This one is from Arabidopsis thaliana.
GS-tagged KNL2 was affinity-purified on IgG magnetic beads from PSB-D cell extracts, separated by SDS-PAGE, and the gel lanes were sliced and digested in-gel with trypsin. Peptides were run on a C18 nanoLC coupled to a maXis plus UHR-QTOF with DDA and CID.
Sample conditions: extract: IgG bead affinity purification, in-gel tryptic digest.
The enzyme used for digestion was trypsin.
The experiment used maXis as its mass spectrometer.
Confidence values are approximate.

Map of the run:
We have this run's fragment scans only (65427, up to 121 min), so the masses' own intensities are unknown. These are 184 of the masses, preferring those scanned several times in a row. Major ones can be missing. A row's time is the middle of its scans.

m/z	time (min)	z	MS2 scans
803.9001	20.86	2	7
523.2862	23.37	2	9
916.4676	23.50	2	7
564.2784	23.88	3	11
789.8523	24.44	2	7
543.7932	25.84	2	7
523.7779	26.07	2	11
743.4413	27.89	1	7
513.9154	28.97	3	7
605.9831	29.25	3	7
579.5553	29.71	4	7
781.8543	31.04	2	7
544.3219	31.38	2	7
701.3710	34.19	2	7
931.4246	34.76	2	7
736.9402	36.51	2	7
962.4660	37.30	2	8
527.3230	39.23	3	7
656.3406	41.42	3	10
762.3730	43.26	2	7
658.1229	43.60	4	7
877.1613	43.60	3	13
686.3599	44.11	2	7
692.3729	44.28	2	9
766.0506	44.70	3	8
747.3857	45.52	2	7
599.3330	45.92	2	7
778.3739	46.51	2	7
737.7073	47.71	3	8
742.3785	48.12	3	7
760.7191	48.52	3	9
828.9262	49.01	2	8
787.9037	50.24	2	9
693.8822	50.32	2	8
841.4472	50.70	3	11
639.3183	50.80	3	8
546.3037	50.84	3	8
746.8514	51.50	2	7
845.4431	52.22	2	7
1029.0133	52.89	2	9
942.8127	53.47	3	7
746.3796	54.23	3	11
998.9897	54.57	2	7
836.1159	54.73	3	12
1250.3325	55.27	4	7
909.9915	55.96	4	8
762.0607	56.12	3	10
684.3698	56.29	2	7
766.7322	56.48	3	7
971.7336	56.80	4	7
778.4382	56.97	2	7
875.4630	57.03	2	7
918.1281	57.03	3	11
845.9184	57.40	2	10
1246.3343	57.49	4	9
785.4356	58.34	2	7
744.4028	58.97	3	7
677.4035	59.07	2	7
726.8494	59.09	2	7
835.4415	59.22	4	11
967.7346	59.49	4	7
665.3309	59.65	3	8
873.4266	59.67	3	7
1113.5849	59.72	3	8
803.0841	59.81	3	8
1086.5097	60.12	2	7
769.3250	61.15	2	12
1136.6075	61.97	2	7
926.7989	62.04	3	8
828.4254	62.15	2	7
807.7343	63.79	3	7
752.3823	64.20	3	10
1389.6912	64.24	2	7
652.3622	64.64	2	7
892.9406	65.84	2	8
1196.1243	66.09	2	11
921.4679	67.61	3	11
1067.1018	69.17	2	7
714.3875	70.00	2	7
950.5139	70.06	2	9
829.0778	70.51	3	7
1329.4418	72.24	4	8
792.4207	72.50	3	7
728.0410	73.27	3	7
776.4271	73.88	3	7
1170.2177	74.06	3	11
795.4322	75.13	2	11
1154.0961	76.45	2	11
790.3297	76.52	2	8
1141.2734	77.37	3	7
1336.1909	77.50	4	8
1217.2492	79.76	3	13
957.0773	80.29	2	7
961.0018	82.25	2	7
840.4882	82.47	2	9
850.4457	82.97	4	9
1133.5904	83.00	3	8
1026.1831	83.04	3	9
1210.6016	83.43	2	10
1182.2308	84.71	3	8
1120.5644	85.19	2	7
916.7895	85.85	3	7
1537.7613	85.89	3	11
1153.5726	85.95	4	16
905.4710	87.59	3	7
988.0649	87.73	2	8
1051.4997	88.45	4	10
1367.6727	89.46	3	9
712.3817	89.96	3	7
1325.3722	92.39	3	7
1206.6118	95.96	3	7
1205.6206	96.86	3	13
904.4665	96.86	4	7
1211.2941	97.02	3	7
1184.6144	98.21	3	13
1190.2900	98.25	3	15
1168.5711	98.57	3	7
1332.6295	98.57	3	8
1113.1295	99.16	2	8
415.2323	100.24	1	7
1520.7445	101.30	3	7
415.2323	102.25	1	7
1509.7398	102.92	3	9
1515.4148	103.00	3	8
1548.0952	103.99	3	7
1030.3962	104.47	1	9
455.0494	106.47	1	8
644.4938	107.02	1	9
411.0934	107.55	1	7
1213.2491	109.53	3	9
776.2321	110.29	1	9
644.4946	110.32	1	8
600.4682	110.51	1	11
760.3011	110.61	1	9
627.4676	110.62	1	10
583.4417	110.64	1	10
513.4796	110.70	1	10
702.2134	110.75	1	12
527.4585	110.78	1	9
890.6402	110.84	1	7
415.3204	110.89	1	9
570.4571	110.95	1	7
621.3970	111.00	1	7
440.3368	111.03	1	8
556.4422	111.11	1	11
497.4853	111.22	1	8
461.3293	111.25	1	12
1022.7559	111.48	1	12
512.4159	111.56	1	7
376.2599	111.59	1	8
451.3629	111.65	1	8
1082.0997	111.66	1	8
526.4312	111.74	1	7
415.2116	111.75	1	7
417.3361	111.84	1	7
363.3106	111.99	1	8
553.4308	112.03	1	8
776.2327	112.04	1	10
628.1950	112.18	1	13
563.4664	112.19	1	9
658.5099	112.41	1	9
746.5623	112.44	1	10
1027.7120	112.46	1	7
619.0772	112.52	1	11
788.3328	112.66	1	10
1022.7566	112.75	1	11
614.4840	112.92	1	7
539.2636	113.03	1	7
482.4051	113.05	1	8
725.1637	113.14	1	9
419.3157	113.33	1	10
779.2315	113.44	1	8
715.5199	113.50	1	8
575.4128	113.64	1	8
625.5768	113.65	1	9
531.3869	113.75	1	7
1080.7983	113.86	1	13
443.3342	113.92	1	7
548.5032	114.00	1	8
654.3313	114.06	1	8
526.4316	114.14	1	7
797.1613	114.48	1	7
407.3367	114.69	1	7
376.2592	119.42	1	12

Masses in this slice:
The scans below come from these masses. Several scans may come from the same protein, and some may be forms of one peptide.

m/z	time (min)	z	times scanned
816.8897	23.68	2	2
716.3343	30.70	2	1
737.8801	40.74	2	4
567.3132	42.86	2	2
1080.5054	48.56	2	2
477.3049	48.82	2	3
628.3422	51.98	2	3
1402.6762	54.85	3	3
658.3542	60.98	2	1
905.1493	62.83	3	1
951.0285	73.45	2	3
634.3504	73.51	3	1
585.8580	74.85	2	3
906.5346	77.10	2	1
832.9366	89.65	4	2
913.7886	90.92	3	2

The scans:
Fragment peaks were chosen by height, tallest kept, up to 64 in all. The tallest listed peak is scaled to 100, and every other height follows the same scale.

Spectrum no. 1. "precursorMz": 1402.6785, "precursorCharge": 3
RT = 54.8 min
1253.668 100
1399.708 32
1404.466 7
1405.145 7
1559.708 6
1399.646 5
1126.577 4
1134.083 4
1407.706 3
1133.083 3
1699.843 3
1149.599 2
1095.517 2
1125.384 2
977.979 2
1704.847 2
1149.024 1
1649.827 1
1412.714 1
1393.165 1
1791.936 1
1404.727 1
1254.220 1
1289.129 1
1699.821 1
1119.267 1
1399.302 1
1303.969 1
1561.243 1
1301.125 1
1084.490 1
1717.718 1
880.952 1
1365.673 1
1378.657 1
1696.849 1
Proposed peptide: unknown

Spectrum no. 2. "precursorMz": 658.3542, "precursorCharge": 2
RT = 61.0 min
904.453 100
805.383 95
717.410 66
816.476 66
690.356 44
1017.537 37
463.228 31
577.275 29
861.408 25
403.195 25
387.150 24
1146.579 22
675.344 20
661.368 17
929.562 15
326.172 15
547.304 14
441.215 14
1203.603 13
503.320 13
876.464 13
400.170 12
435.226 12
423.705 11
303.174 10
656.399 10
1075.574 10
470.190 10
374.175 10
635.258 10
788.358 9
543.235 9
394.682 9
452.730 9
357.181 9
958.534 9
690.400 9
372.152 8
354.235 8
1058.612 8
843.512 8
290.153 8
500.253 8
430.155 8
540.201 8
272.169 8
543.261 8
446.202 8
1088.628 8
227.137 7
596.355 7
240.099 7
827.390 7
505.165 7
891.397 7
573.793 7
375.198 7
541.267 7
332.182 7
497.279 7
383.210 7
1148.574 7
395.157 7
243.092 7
Proposed peptide: GAEEIVGILMQR
Reliability: high, 99%
Other contenders: nothing close
From: Meiosis-specific protein ASY2 (ASY2, F4JTJ9)
Matched peaks: 303.17 = y2; 547.30 = y4; 717.41 = y6; 816.48 = y7; 929.56 = y8; 1058.61 = y9; 387.15 = b4; 240.10 = b3-H2O

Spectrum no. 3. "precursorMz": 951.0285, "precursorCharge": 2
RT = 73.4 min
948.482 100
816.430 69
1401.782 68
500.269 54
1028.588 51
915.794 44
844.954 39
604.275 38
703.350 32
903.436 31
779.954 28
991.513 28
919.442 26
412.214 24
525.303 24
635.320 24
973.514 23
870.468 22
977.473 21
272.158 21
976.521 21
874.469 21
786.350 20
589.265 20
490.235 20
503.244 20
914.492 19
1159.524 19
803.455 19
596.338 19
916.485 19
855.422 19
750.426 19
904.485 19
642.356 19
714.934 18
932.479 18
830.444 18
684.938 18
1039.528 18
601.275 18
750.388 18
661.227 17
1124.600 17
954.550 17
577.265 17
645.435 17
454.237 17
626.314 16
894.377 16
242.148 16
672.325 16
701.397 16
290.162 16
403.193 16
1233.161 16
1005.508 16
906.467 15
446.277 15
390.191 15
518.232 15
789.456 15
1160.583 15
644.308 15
Proposed peptide: LSALDPLYLVLVNNSNR
Reliability: high, 99%
Other contenders: nothing close
From: Transmembrane protein (C24_LOCUS2328, A0A5S9VK22)
Matched peaks: 490.24 = y4; 604.28 = y5; 703.35 = y6; 816.43 = y7; 1028.59 = y9; 596.34 = y10²⁺; 1401.78 = y12; 701.40 = y12²⁺; 272.16 = b3; 500.27 = b5; 750.39 = y13-NH3²⁺

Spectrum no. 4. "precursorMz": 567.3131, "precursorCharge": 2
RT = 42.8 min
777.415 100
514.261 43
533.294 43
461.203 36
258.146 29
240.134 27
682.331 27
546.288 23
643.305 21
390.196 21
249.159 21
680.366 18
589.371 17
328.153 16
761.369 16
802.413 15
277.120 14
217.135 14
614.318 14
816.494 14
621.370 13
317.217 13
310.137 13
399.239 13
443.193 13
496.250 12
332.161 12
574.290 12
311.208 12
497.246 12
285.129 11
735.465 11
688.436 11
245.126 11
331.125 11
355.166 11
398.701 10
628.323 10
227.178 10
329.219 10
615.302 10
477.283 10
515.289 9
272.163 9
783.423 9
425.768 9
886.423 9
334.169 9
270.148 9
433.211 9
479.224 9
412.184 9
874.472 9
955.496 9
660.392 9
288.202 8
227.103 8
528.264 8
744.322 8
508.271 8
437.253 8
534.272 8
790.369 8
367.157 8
Proposed peptide: LGSVPFSELGK
Reliability: high, 99%
Other contenders: nothing close
From: Protein RST1 (RST1, Q7XZF5)
Matched peaks: 317.22 = y3; 533.29 = y5; 680.37 = y6; 777.42 = y7; 258.15 = b3; 515.29 = y5-H2O; 240.13 = b3-H2O; 332.16 = int(PFS); 461.20 = int(PFSE); 574.29 = int(PFSEL)

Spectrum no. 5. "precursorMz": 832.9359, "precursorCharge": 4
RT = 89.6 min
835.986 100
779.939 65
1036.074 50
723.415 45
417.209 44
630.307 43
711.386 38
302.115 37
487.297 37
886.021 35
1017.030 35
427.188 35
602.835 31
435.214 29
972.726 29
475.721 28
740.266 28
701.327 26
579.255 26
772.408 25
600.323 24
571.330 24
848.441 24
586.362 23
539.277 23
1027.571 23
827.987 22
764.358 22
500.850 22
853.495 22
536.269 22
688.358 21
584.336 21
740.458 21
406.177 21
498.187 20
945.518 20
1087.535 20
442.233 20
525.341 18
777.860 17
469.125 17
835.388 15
Proposed peptide: AIILNC(cam)EESDIWDVLIEIVAALHHAEGGIK
Reliability: low, 60%
Other contenders: nothing close
From: Protein RST1 (RST1, Q7XZF5), if the peptide is right
Matched peaks: 711.39 = y7; 848.44 = y8; 835.99 = y16²⁺; 1036.07 = y19²⁺; 525.34 = b5; 1027.57 = y19-NH3²⁺

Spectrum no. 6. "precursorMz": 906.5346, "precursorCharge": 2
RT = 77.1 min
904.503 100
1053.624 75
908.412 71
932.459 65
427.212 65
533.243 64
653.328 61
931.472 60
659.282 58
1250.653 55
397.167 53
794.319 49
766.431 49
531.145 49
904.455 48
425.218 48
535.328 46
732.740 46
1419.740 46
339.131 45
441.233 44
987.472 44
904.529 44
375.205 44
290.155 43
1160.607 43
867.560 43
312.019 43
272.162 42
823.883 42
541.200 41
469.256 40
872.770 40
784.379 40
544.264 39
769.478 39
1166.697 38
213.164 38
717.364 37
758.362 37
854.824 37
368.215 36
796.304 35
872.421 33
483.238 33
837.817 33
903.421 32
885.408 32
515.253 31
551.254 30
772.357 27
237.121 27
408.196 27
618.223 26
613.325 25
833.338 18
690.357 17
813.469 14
Proposed peptide: VQFGTLLADIGLINLPK
Reliability: fairly high, 90%
Other contenders: nothing close
From: DExH-box ATP-dependent RNA helicase DExH7, chloroplastic (At1g58060, F4I9Q5)
Matched peaks: 867.56 = y8; 1053.62 = y10; 1166.70 = y11; 375.21 = b3; 515.25 = b5-H2O

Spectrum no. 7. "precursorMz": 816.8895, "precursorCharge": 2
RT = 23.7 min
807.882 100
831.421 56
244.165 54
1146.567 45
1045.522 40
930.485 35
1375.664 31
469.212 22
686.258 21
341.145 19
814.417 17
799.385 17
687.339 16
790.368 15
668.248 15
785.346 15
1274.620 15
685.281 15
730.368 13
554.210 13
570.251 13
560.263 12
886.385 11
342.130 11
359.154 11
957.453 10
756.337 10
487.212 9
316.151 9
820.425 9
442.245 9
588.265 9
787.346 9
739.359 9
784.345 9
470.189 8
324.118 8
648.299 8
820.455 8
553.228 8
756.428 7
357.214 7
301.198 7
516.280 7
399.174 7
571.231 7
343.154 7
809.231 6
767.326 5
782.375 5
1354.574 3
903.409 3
Proposed peptide: QETQTDVTQSGDVPK
Reliability: high, 99%
Other contenders: nothing close
From: Protein RST1 (RST1, Q7XZF5)
Matched peaks: 244.17 = y2; 730.37 = y7; 831.42 = y8; 930.49 = y9; 1045.52 = y10; 1146.57 = y11; 1274.62 = y12; 1375.66 = y13; 359.15 = b3; 487.21 = b4; 588.27 = b5; 903.41 = b8; 341.15 = b3-H2O; 342.13 = b3-NH3; 469.21 = b4-H2O; 470.19 = b4-NH3; 570.25 = b5-H2O; 571.23 = b5-NH3; 685.28 = b6-H2O; 686.26 = b6-NH3; 784.35 = b7-H2O; 785.35 = b7-NH3; 886.39 = b8-NH3; 560.26 = a5; 807.88 = p-H2O²⁺; 316.15 = int(TDV)

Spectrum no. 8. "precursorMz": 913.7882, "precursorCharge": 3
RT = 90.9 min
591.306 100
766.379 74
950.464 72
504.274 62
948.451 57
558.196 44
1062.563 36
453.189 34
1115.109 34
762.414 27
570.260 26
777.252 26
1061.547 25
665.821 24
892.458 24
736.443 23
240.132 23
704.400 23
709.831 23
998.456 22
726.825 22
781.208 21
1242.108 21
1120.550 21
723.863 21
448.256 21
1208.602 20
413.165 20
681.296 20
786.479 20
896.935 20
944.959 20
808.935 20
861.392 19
Proposed peptide: FSLAHASEFDELLAFLDELSELSR
Reliability: fairly high, 90%
Other contenders: nothing close
From: Protein RST1 (RST1, Q7XZF5)
Matched peaks: 504.27 = y4; 591.31 = y5; 704.40 = y6; 948.45 = y8; 1061.55 = y9; 1208.60 = y10; 766.38 = b14²⁺; 808.94 = y14-H2O²⁺; 944.96 = b17-H2O²⁺

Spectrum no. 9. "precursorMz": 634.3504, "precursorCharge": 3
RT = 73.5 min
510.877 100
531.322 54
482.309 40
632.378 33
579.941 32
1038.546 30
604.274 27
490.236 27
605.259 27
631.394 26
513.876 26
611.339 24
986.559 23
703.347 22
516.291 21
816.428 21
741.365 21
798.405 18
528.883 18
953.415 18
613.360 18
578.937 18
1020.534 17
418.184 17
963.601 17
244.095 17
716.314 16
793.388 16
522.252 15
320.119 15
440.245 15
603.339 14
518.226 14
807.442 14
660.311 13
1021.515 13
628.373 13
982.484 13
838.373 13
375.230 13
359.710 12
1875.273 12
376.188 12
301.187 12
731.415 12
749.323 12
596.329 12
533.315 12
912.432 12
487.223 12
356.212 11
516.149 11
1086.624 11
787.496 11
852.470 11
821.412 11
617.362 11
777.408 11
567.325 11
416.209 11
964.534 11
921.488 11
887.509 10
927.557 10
Same neutral mass as scan 3, in a different charge state and at about the same time. Recurring here: that scan's y4, y5, y6, y7 and y10²⁺.
Proposed peptide: LSALDPLYLVLVNNSNR
Reliability: fairly high, 90%
Other contenders: nothing close
From: Transmembrane protein (C24_LOCUS2328, A0A5S9VK22)
Matched peaks: 376.19 = y3; 490.24 = y4; 604.27 = y5; 703.35 = y6; 816.43 = y7; 596.33 = y10²⁺; 986.56 = b9

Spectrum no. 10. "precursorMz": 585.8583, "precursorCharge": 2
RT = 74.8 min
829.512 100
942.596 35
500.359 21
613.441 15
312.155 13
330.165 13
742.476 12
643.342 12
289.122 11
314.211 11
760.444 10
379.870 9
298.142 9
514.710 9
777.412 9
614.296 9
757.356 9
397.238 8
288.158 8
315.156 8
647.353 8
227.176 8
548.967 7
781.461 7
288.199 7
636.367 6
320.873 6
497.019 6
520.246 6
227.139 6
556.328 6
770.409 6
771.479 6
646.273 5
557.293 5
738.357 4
Proposed peptide: DLISELLIVR
Reliability: high, 99%
Other contenders: nothing close
From: Protein RST1 (RST1, Q7XZF5)
Matched peaks: 500.36 = y4; 613.44 = y5; 742.48 = y6; 829.51 = y7; 942.60 = y8; 314.21 = a3; 227.18 = int(LI); 312.16 = int(ISE-H2O); 330.17 = int(ISE)

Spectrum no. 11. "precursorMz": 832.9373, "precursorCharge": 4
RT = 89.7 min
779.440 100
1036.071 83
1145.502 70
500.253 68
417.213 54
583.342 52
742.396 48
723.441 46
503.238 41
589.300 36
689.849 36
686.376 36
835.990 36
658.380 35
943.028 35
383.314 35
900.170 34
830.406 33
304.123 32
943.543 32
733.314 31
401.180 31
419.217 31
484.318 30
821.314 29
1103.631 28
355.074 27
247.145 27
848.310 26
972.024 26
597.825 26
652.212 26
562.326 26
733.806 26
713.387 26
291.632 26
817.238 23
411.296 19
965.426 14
Proposed peptide: AIILNC(cam)EESDIWDVLIEIVAALHHAEGGIK
Reliability: low, 60%
Other contenders: nothing close
From: Protein RST1 (RST1, Q7XZF5), if the peptide is right
Matched peaks: 658.38 = y13²⁺; 779.44 = y15²⁺; 835.99 = y16²⁺; 943.03 = y18²⁺; 1036.07 = y19²⁺; 411.30 = b4; 1145.50 = b10; 401.18 = int(WDV)

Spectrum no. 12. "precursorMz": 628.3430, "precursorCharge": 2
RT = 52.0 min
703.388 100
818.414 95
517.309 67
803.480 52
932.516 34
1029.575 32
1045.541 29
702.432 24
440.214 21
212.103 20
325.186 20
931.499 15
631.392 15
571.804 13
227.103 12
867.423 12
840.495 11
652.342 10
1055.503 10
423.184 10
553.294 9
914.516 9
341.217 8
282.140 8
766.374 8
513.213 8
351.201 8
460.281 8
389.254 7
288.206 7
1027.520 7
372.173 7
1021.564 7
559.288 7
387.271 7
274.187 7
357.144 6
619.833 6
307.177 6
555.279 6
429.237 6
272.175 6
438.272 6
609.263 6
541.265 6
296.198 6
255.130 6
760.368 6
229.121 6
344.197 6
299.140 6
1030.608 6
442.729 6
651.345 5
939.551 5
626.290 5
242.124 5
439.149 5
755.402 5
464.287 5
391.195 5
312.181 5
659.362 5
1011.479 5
Proposed peptide: LPNLDWGATIR
Reliability: high, 99%
Other contenders: nothing close
From: Protein RST1 (RST1, Q7XZF5)
Matched peaks: 288.21 = y2; 389.25 = y3; 460.28 = y4; 517.31 = y5; 703.39 = y6; 818.41 = y7; 931.50 = y8; 1045.54 = y9; 571.80 = y10²⁺; 325.19 = b3; 438.27 = b4; 553.29 = b5; 867.42 = b8; 1027.52 = y9-H2O; 307.18 = b3-H2O; 619.83 = p-NH3²⁺; 212.10 = int(PN); 440.21 = int(PNLD); 626.29 = int(PNLDW)

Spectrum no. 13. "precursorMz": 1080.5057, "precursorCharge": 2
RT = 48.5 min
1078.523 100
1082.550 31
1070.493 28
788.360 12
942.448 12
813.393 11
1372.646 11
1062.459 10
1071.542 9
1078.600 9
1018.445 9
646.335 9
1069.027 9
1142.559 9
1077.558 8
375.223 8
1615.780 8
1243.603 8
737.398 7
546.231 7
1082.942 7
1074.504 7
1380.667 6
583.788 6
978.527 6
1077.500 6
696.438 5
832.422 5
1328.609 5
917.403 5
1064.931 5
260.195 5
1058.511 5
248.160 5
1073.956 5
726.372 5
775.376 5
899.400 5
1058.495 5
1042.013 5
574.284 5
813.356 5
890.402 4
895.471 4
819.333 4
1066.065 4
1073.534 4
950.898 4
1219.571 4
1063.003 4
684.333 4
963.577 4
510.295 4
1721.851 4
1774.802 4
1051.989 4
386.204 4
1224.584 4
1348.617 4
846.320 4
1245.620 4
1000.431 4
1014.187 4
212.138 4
Proposed peptide: GLSQC(cam)LEETSLESSEYVTK
Reliability: high, 99%
Other contenders: nothing close
From: Protein RST1 (RST1, Q7XZF5)
Matched peaks: 248.16 = y2; 510.30 = y4; 726.37 = y6; 813.39 = y7; 942.45 = y8; 1142.56 = y10; 1243.60 = y11; 1372.65 = y12; 1774.80 = y15; 1051.99 = y18²⁺; 386.20 = b4; 546.23 = b5; 788.36 = b7; 917.40 = b8; 1018.45 = b9; 899.40 = b8-H2O; 1000.43 = b9-H2O

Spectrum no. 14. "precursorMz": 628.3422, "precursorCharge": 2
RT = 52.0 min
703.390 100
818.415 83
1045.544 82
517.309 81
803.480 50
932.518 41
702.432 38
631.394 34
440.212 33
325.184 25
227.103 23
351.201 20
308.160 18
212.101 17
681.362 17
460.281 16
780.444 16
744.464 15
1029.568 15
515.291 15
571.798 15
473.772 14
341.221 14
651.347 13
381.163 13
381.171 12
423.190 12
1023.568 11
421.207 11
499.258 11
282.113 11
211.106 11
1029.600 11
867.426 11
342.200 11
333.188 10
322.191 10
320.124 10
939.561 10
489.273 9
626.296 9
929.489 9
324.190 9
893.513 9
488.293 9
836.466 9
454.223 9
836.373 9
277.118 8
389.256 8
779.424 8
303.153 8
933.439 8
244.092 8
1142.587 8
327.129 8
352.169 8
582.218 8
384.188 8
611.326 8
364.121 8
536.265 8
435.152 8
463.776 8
The same precursor as scan 12 and at about the same time. The peaks in common include scan 12's b8, y3, y4, y5, y6, y7, y9 and y10²⁺.
Proposed peptide: LPNLDWGATIR
Reliability: high, 99%
Other contenders: nothing close
From: Protein RST1 (RST1, Q7XZF5)
Matched peaks: 389.26 = y3; 460.28 = y4; 517.31 = y5; 703.39 = y6; 818.42 = y7; 1045.54 = y9; 1142.59 = y10; 571.80 = y10²⁺; 325.18 = b3; 867.43 = b8; 308.16 = b3-NH3; 536.27 = b5-NH3; 440.21 = int(PNLD)

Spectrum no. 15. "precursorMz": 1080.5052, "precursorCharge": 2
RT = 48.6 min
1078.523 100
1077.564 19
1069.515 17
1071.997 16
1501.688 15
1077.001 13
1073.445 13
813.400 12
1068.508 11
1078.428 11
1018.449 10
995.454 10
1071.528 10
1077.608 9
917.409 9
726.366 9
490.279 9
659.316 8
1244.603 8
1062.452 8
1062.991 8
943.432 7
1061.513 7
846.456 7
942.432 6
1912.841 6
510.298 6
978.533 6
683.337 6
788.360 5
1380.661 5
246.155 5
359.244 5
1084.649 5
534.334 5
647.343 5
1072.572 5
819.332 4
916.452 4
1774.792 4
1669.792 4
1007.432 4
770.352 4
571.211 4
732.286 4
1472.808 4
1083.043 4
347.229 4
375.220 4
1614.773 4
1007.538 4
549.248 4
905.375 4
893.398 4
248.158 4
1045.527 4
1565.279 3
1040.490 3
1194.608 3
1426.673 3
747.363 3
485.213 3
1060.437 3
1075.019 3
Same precursor as scan 13 and at about the same time. Shared peaks include that scan's b8, b9, y2, y4, y6, y7, y8 and y15.
Proposed peptide: GLSQC(cam)LEETSLESSEYVTK
Reliability: high, 99%
Other contenders: nothing close
From: Protein RST1 (RST1, Q7XZF5)
Matched peaks: 248.16 = y2; 347.23 = y3; 510.30 = y4; 726.37 = y6; 813.40 = y7; 942.43 = y8; 1501.69 = y13; 1614.77 = y14; 1774.79 = y15; 995.45 = y17²⁺; 659.32 = b6; 788.36 = b7; 917.41 = b8; 1018.45 = b9; 1912.84 = b17; 943.43 = y16-NH3²⁺; 770.35 = b7-H2O; 1072.00 = p-NH3²⁺

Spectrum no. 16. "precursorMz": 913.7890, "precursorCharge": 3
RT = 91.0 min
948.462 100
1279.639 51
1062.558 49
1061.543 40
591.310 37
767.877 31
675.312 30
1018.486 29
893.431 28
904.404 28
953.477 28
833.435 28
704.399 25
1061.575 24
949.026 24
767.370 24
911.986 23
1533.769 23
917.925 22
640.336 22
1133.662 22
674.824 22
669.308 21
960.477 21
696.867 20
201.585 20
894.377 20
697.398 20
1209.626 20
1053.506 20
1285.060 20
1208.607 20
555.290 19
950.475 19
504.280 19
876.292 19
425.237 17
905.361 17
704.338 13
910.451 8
Same precursor as scan 8 and at about the same time. Recurring here: that scan's y4, y5, y6, y8, y9 and y10.
Proposed peptide: FSLAHASEFDELLAFLDELSELSR
Reliability: fairly high, 90%
Other contenders: nothing close
From: Protein RST1 (RST1, Q7XZF5)
Matched peaks: 504.28 = y4; 591.31 = y5; 704.40 = y6; 833.44 = y7; 948.46 = y8; 1061.54 = y9; 1208.61 = y10; 1279.64 = y11; 640.34 = y11²⁺; 696.87 = y12²⁺; 1018.49 = b18²⁺

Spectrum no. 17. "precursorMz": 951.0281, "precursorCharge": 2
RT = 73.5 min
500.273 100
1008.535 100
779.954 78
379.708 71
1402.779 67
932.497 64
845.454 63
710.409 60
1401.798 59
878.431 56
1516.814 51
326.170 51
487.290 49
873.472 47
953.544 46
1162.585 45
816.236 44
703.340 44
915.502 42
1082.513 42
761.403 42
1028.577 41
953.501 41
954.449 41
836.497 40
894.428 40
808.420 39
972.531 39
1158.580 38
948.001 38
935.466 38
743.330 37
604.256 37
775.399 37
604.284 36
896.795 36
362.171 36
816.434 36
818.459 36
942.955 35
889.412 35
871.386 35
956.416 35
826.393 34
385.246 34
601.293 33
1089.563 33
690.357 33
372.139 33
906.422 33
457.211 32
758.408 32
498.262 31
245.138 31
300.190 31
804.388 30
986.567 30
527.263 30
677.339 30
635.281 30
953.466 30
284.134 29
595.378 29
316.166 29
Same precursor as scan 3 and at about the same time. Recurring here: that scan's b5, y5, y7, y9 and y12.
Proposed peptide: LSALDPLYLVLVNNSNR
Reliability: high, 99%
Other contenders: nothing close
From: Transmembrane protein (C24_LOCUS2328, A0A5S9VK22)
Matched peaks: 604.28 = y5; 816.43 = y7; 915.50 = y8; 1028.58 = y9; 1401.80 = y12; 1516.81 = y13; 385.25 = b4; 500.27 = b5; 710.41 = b7; 873.47 = b8; 986.57 = b9; 326.17 = int(LDP); 487.29 = int(PLYL)

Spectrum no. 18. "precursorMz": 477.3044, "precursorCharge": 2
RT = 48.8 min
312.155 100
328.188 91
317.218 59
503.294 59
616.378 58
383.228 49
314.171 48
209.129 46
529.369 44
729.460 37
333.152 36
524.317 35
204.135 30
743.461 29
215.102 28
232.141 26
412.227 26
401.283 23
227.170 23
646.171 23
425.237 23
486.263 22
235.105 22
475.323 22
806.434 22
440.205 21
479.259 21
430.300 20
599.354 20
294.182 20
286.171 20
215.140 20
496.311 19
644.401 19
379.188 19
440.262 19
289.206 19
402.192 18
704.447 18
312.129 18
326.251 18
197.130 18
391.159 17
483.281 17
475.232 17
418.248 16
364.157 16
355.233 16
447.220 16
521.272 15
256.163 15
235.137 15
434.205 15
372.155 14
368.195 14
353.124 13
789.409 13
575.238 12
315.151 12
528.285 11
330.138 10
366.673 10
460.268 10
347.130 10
Proposed peptide: LPVDVLIGK
Reliability: high, 99%
Other contenders: nothing close
From: DExH-box ATP-dependent RNA helicase DExH7, chloroplastic (At1g58060, F4I9Q5)
Matched peaks: 204.14 = y2; 317.22 = y3; 430.30 = y4; 529.37 = y5; 644.40 = y6; 743.46 = y7; 425.24 = b4; 524.32 = b5; 496.31 = a5

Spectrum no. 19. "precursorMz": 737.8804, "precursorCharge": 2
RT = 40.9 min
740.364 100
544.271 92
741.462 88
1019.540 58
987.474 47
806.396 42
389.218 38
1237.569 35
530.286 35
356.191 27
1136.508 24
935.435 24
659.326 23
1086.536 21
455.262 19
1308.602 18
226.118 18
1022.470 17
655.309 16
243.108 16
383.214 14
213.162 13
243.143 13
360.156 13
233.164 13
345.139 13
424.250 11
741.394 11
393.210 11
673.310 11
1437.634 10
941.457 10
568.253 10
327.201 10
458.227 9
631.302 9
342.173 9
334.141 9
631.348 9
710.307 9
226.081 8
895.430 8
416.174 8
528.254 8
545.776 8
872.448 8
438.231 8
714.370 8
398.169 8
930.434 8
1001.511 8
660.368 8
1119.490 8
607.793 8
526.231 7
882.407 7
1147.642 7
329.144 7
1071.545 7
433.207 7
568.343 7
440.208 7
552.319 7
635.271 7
Proposed peptide: FLQVSNLEPGNEK
Reliability: fairly high, 90%
Other contenders: nothing close
From: Protein RST1 (RST1, Q7XZF5)
Matched peaks: 544.27 = y5; 673.31 = y6; 987.47 = y9; 1086.54 = y10; 607.79 = y11²⁺; 389.22 = b3; 655.31 = y6-H2O; 233.16 = a2

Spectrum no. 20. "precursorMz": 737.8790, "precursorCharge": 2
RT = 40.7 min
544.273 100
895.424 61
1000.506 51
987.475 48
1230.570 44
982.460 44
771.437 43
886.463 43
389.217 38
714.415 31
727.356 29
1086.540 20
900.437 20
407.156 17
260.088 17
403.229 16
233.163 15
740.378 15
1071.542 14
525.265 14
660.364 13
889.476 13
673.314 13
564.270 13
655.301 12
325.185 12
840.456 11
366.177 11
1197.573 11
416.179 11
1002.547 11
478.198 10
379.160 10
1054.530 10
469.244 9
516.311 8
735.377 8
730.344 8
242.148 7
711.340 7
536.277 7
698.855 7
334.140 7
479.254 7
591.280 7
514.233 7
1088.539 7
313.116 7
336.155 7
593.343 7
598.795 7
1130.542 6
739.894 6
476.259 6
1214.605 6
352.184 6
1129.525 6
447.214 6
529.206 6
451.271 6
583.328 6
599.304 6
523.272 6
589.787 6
The same precursor as scan 19 and at about the same time. The peaks in common include scan 19's b3, y5, y6, y9 and y10.
Proposed peptide: FLQVSNLEPGNEK
Reliability: high, 99%
Other contenders: nothing close
From: Protein RST1 (RST1, Q7XZF5)
Matched peaks: 447.21 = y4; 544.27 = y5; 673.31 = y6; 900.44 = y8; 987.48 = y9; 1086.54 = y10; 1214.61 = y11; 389.22 = b3; 655.30 = y6-H2O; 1197.57 = y11-NH3; 598.80 = y11-H2O²⁺; 233.16 = a2
Probable co-eluting peptide: QLTFSPSFSSQSR, 2+, precursor 736.36. Ions: 242.15 = b2; 564.27 = y5; 711.34 = y6; 895.42 = y8; 982.46 = y9; 1129.53 = y10; 1230.57 = y11

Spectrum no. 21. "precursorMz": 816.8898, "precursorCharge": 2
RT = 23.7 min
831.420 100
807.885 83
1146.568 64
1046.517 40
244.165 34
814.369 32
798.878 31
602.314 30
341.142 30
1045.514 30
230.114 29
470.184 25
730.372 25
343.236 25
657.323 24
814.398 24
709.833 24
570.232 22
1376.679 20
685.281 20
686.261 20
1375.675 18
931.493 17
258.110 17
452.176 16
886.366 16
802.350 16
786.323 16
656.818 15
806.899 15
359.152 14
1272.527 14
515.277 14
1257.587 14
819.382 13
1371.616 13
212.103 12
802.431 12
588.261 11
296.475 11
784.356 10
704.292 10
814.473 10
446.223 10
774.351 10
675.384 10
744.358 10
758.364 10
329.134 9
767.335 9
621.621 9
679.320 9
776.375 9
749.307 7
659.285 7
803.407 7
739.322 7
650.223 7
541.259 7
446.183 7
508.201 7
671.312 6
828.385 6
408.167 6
The same precursor as scan 7 and at about the same time. Recurring here: scan 7's b3, b5, y2, y7, y8, y10, y11 and y13.
Proposed peptide: QETQTDVTQSGDVPK
Reliability: high, 99%
Other contenders: nothing close
From: Protein RST1 (RST1, Q7XZF5)
Matched peaks: 244.17 = y2; 343.24 = y3; 515.28 = y5; 602.31 = y6; 730.37 = y7; 831.42 = y8; 1045.51 = y10; 1146.57 = y11; 1375.68 = y13; 258.11 = b2; 359.15 = b3; 588.26 = b5; 802.35 = b7; 814.40 = y8-NH3; 1257.59 = y12-NH3; 744.36 = y14-NH3²⁺; 341.14 = b3-H2O; 470.18 = b4-NH3; 685.28 = b6-H2O; 686.26 = b6-NH3; 784.36 = b7-H2O; 886.37 = b8-NH3; 1272.53 = b12-H2O; 1371.62 = b13-H2O; 230.11 = a2; 807.89 = p-H2O²⁺; 1376.68 = y13 isotope

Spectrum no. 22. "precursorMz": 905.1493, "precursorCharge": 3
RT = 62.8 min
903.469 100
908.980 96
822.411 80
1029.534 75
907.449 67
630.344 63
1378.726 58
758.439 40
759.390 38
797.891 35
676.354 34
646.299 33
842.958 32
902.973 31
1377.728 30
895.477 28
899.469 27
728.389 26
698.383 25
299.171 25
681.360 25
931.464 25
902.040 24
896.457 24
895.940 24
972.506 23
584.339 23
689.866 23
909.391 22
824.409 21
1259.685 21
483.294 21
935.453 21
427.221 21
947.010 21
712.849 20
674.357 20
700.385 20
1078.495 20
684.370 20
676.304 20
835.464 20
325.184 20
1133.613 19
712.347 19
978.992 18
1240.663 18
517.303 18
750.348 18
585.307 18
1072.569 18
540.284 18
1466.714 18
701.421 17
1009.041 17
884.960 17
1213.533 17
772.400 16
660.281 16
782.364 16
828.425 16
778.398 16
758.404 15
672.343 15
Proposed peptide: LAQGLTNPSFPLAGSPLNIGTM(ox)ASALR
Reliability: fairly high, 90%
Other contenders: nothing close
From: Protein RST1 (RST1, Q7XZF5)
Matched peaks: 517.30 = y5; 822.41 = y8; 1259.69 = y12; 630.34 = y12²⁺; 842.96 = y17²⁺; 483.29 = b5; 584.34 = b6; 698.38 = b7; 1029.53 = b10; 681.36 = b7-NH3; 778.40 = b8-NH3; 899.47 = p-NH3³⁺; 299.17 = int(QGL); 325.18 = int(PLN)

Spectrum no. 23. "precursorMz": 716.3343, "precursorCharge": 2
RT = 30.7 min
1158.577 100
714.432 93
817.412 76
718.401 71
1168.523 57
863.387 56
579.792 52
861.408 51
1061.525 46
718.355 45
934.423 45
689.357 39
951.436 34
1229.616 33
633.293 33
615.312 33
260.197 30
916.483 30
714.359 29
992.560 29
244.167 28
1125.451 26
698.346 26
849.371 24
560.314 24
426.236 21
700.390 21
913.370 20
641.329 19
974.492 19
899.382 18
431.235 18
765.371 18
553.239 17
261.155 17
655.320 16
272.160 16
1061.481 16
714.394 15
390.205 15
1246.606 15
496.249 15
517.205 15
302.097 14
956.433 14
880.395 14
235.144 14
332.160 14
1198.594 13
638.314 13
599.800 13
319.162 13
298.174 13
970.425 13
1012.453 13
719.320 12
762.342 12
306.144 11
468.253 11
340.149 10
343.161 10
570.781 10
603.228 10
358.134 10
Proposed peptide: VYSFATESDANAR as its M+1 isotope
Reliability: fairly high, 90%
Other contenders: nothing close
From: Protein RST1 (RST1, Q7XZF5)
Matched peaks: 431.24 = y4; 633.29 = y6; 762.34 = y7; 863.39 = y8; 934.42 = y9; 1168.52 = y11; 332.16 = b3-H2O; 235.14 = a2

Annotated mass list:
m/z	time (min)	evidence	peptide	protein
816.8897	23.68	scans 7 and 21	QETQTDVTQSGDVPK	RST1
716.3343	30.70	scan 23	VYSFATESDANAR as its M+1 isotope	RST1
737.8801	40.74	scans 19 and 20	FLQVSNLEPGNEK	RST1
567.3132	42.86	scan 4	LGSVPFSELGK	RST1
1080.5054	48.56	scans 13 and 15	GLSQC(cam)LEETSLESSEYVTK	RST1
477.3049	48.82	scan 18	LPVDVLIGK	At1g58060
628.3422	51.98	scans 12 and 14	LPNLDWGATIR	RST1
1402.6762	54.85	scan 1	unlabelled	-
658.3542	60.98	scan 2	GAEEIVGILMQR	ASY2
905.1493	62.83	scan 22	LAQGLTNPSFPLAGSPLNIGTM(ox)ASALR	RST1
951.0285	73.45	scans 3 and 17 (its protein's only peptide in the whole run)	LSALDPLYLVLVNNSNR	Transmembrane protein (A0A5S9VK22) (rests on one peptide)
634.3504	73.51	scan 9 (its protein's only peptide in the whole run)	LSALDPLYLVLVNNSNR	Transmembrane protein (A0A5S9VK22) (rests on one peptide)
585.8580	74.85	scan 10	DLISELLIVR	RST1
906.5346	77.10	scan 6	VQFGTLLADIGLINLPK	At1g58060
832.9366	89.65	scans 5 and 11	AIILNC(cam)EESDIWDVLIEIVAALHHAEGGIK (uncertain)	RST1, if the peptide is right
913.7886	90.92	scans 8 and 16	FSLAHASEFDELLAFLDELSELSR	RST1

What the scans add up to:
- Scans 4, 7, 8, 10, 12, 13, 14, 15, 16, 19, 20, 21, 22 and 23: 9 peptides of Protein RST1 (RST1, Q7XZF5). These scans cover residues 1215-1224, 1404-1430, 1438-1448, 1453-1467, 1478-1501, 1564-1582, 1630-1642, 1661-1671 and 1783-1795 of its 1841 residues. Scans 5 and 11 may belong here too.
- Scans 6 and 18: 2 peptides of DExH-box ATP-dependent RNA helicase DExH7, chloroplastic (At1g58060, F4I9Q5). These scans cover residues 1125-1133 and 1241-1257 of its 1459 residues.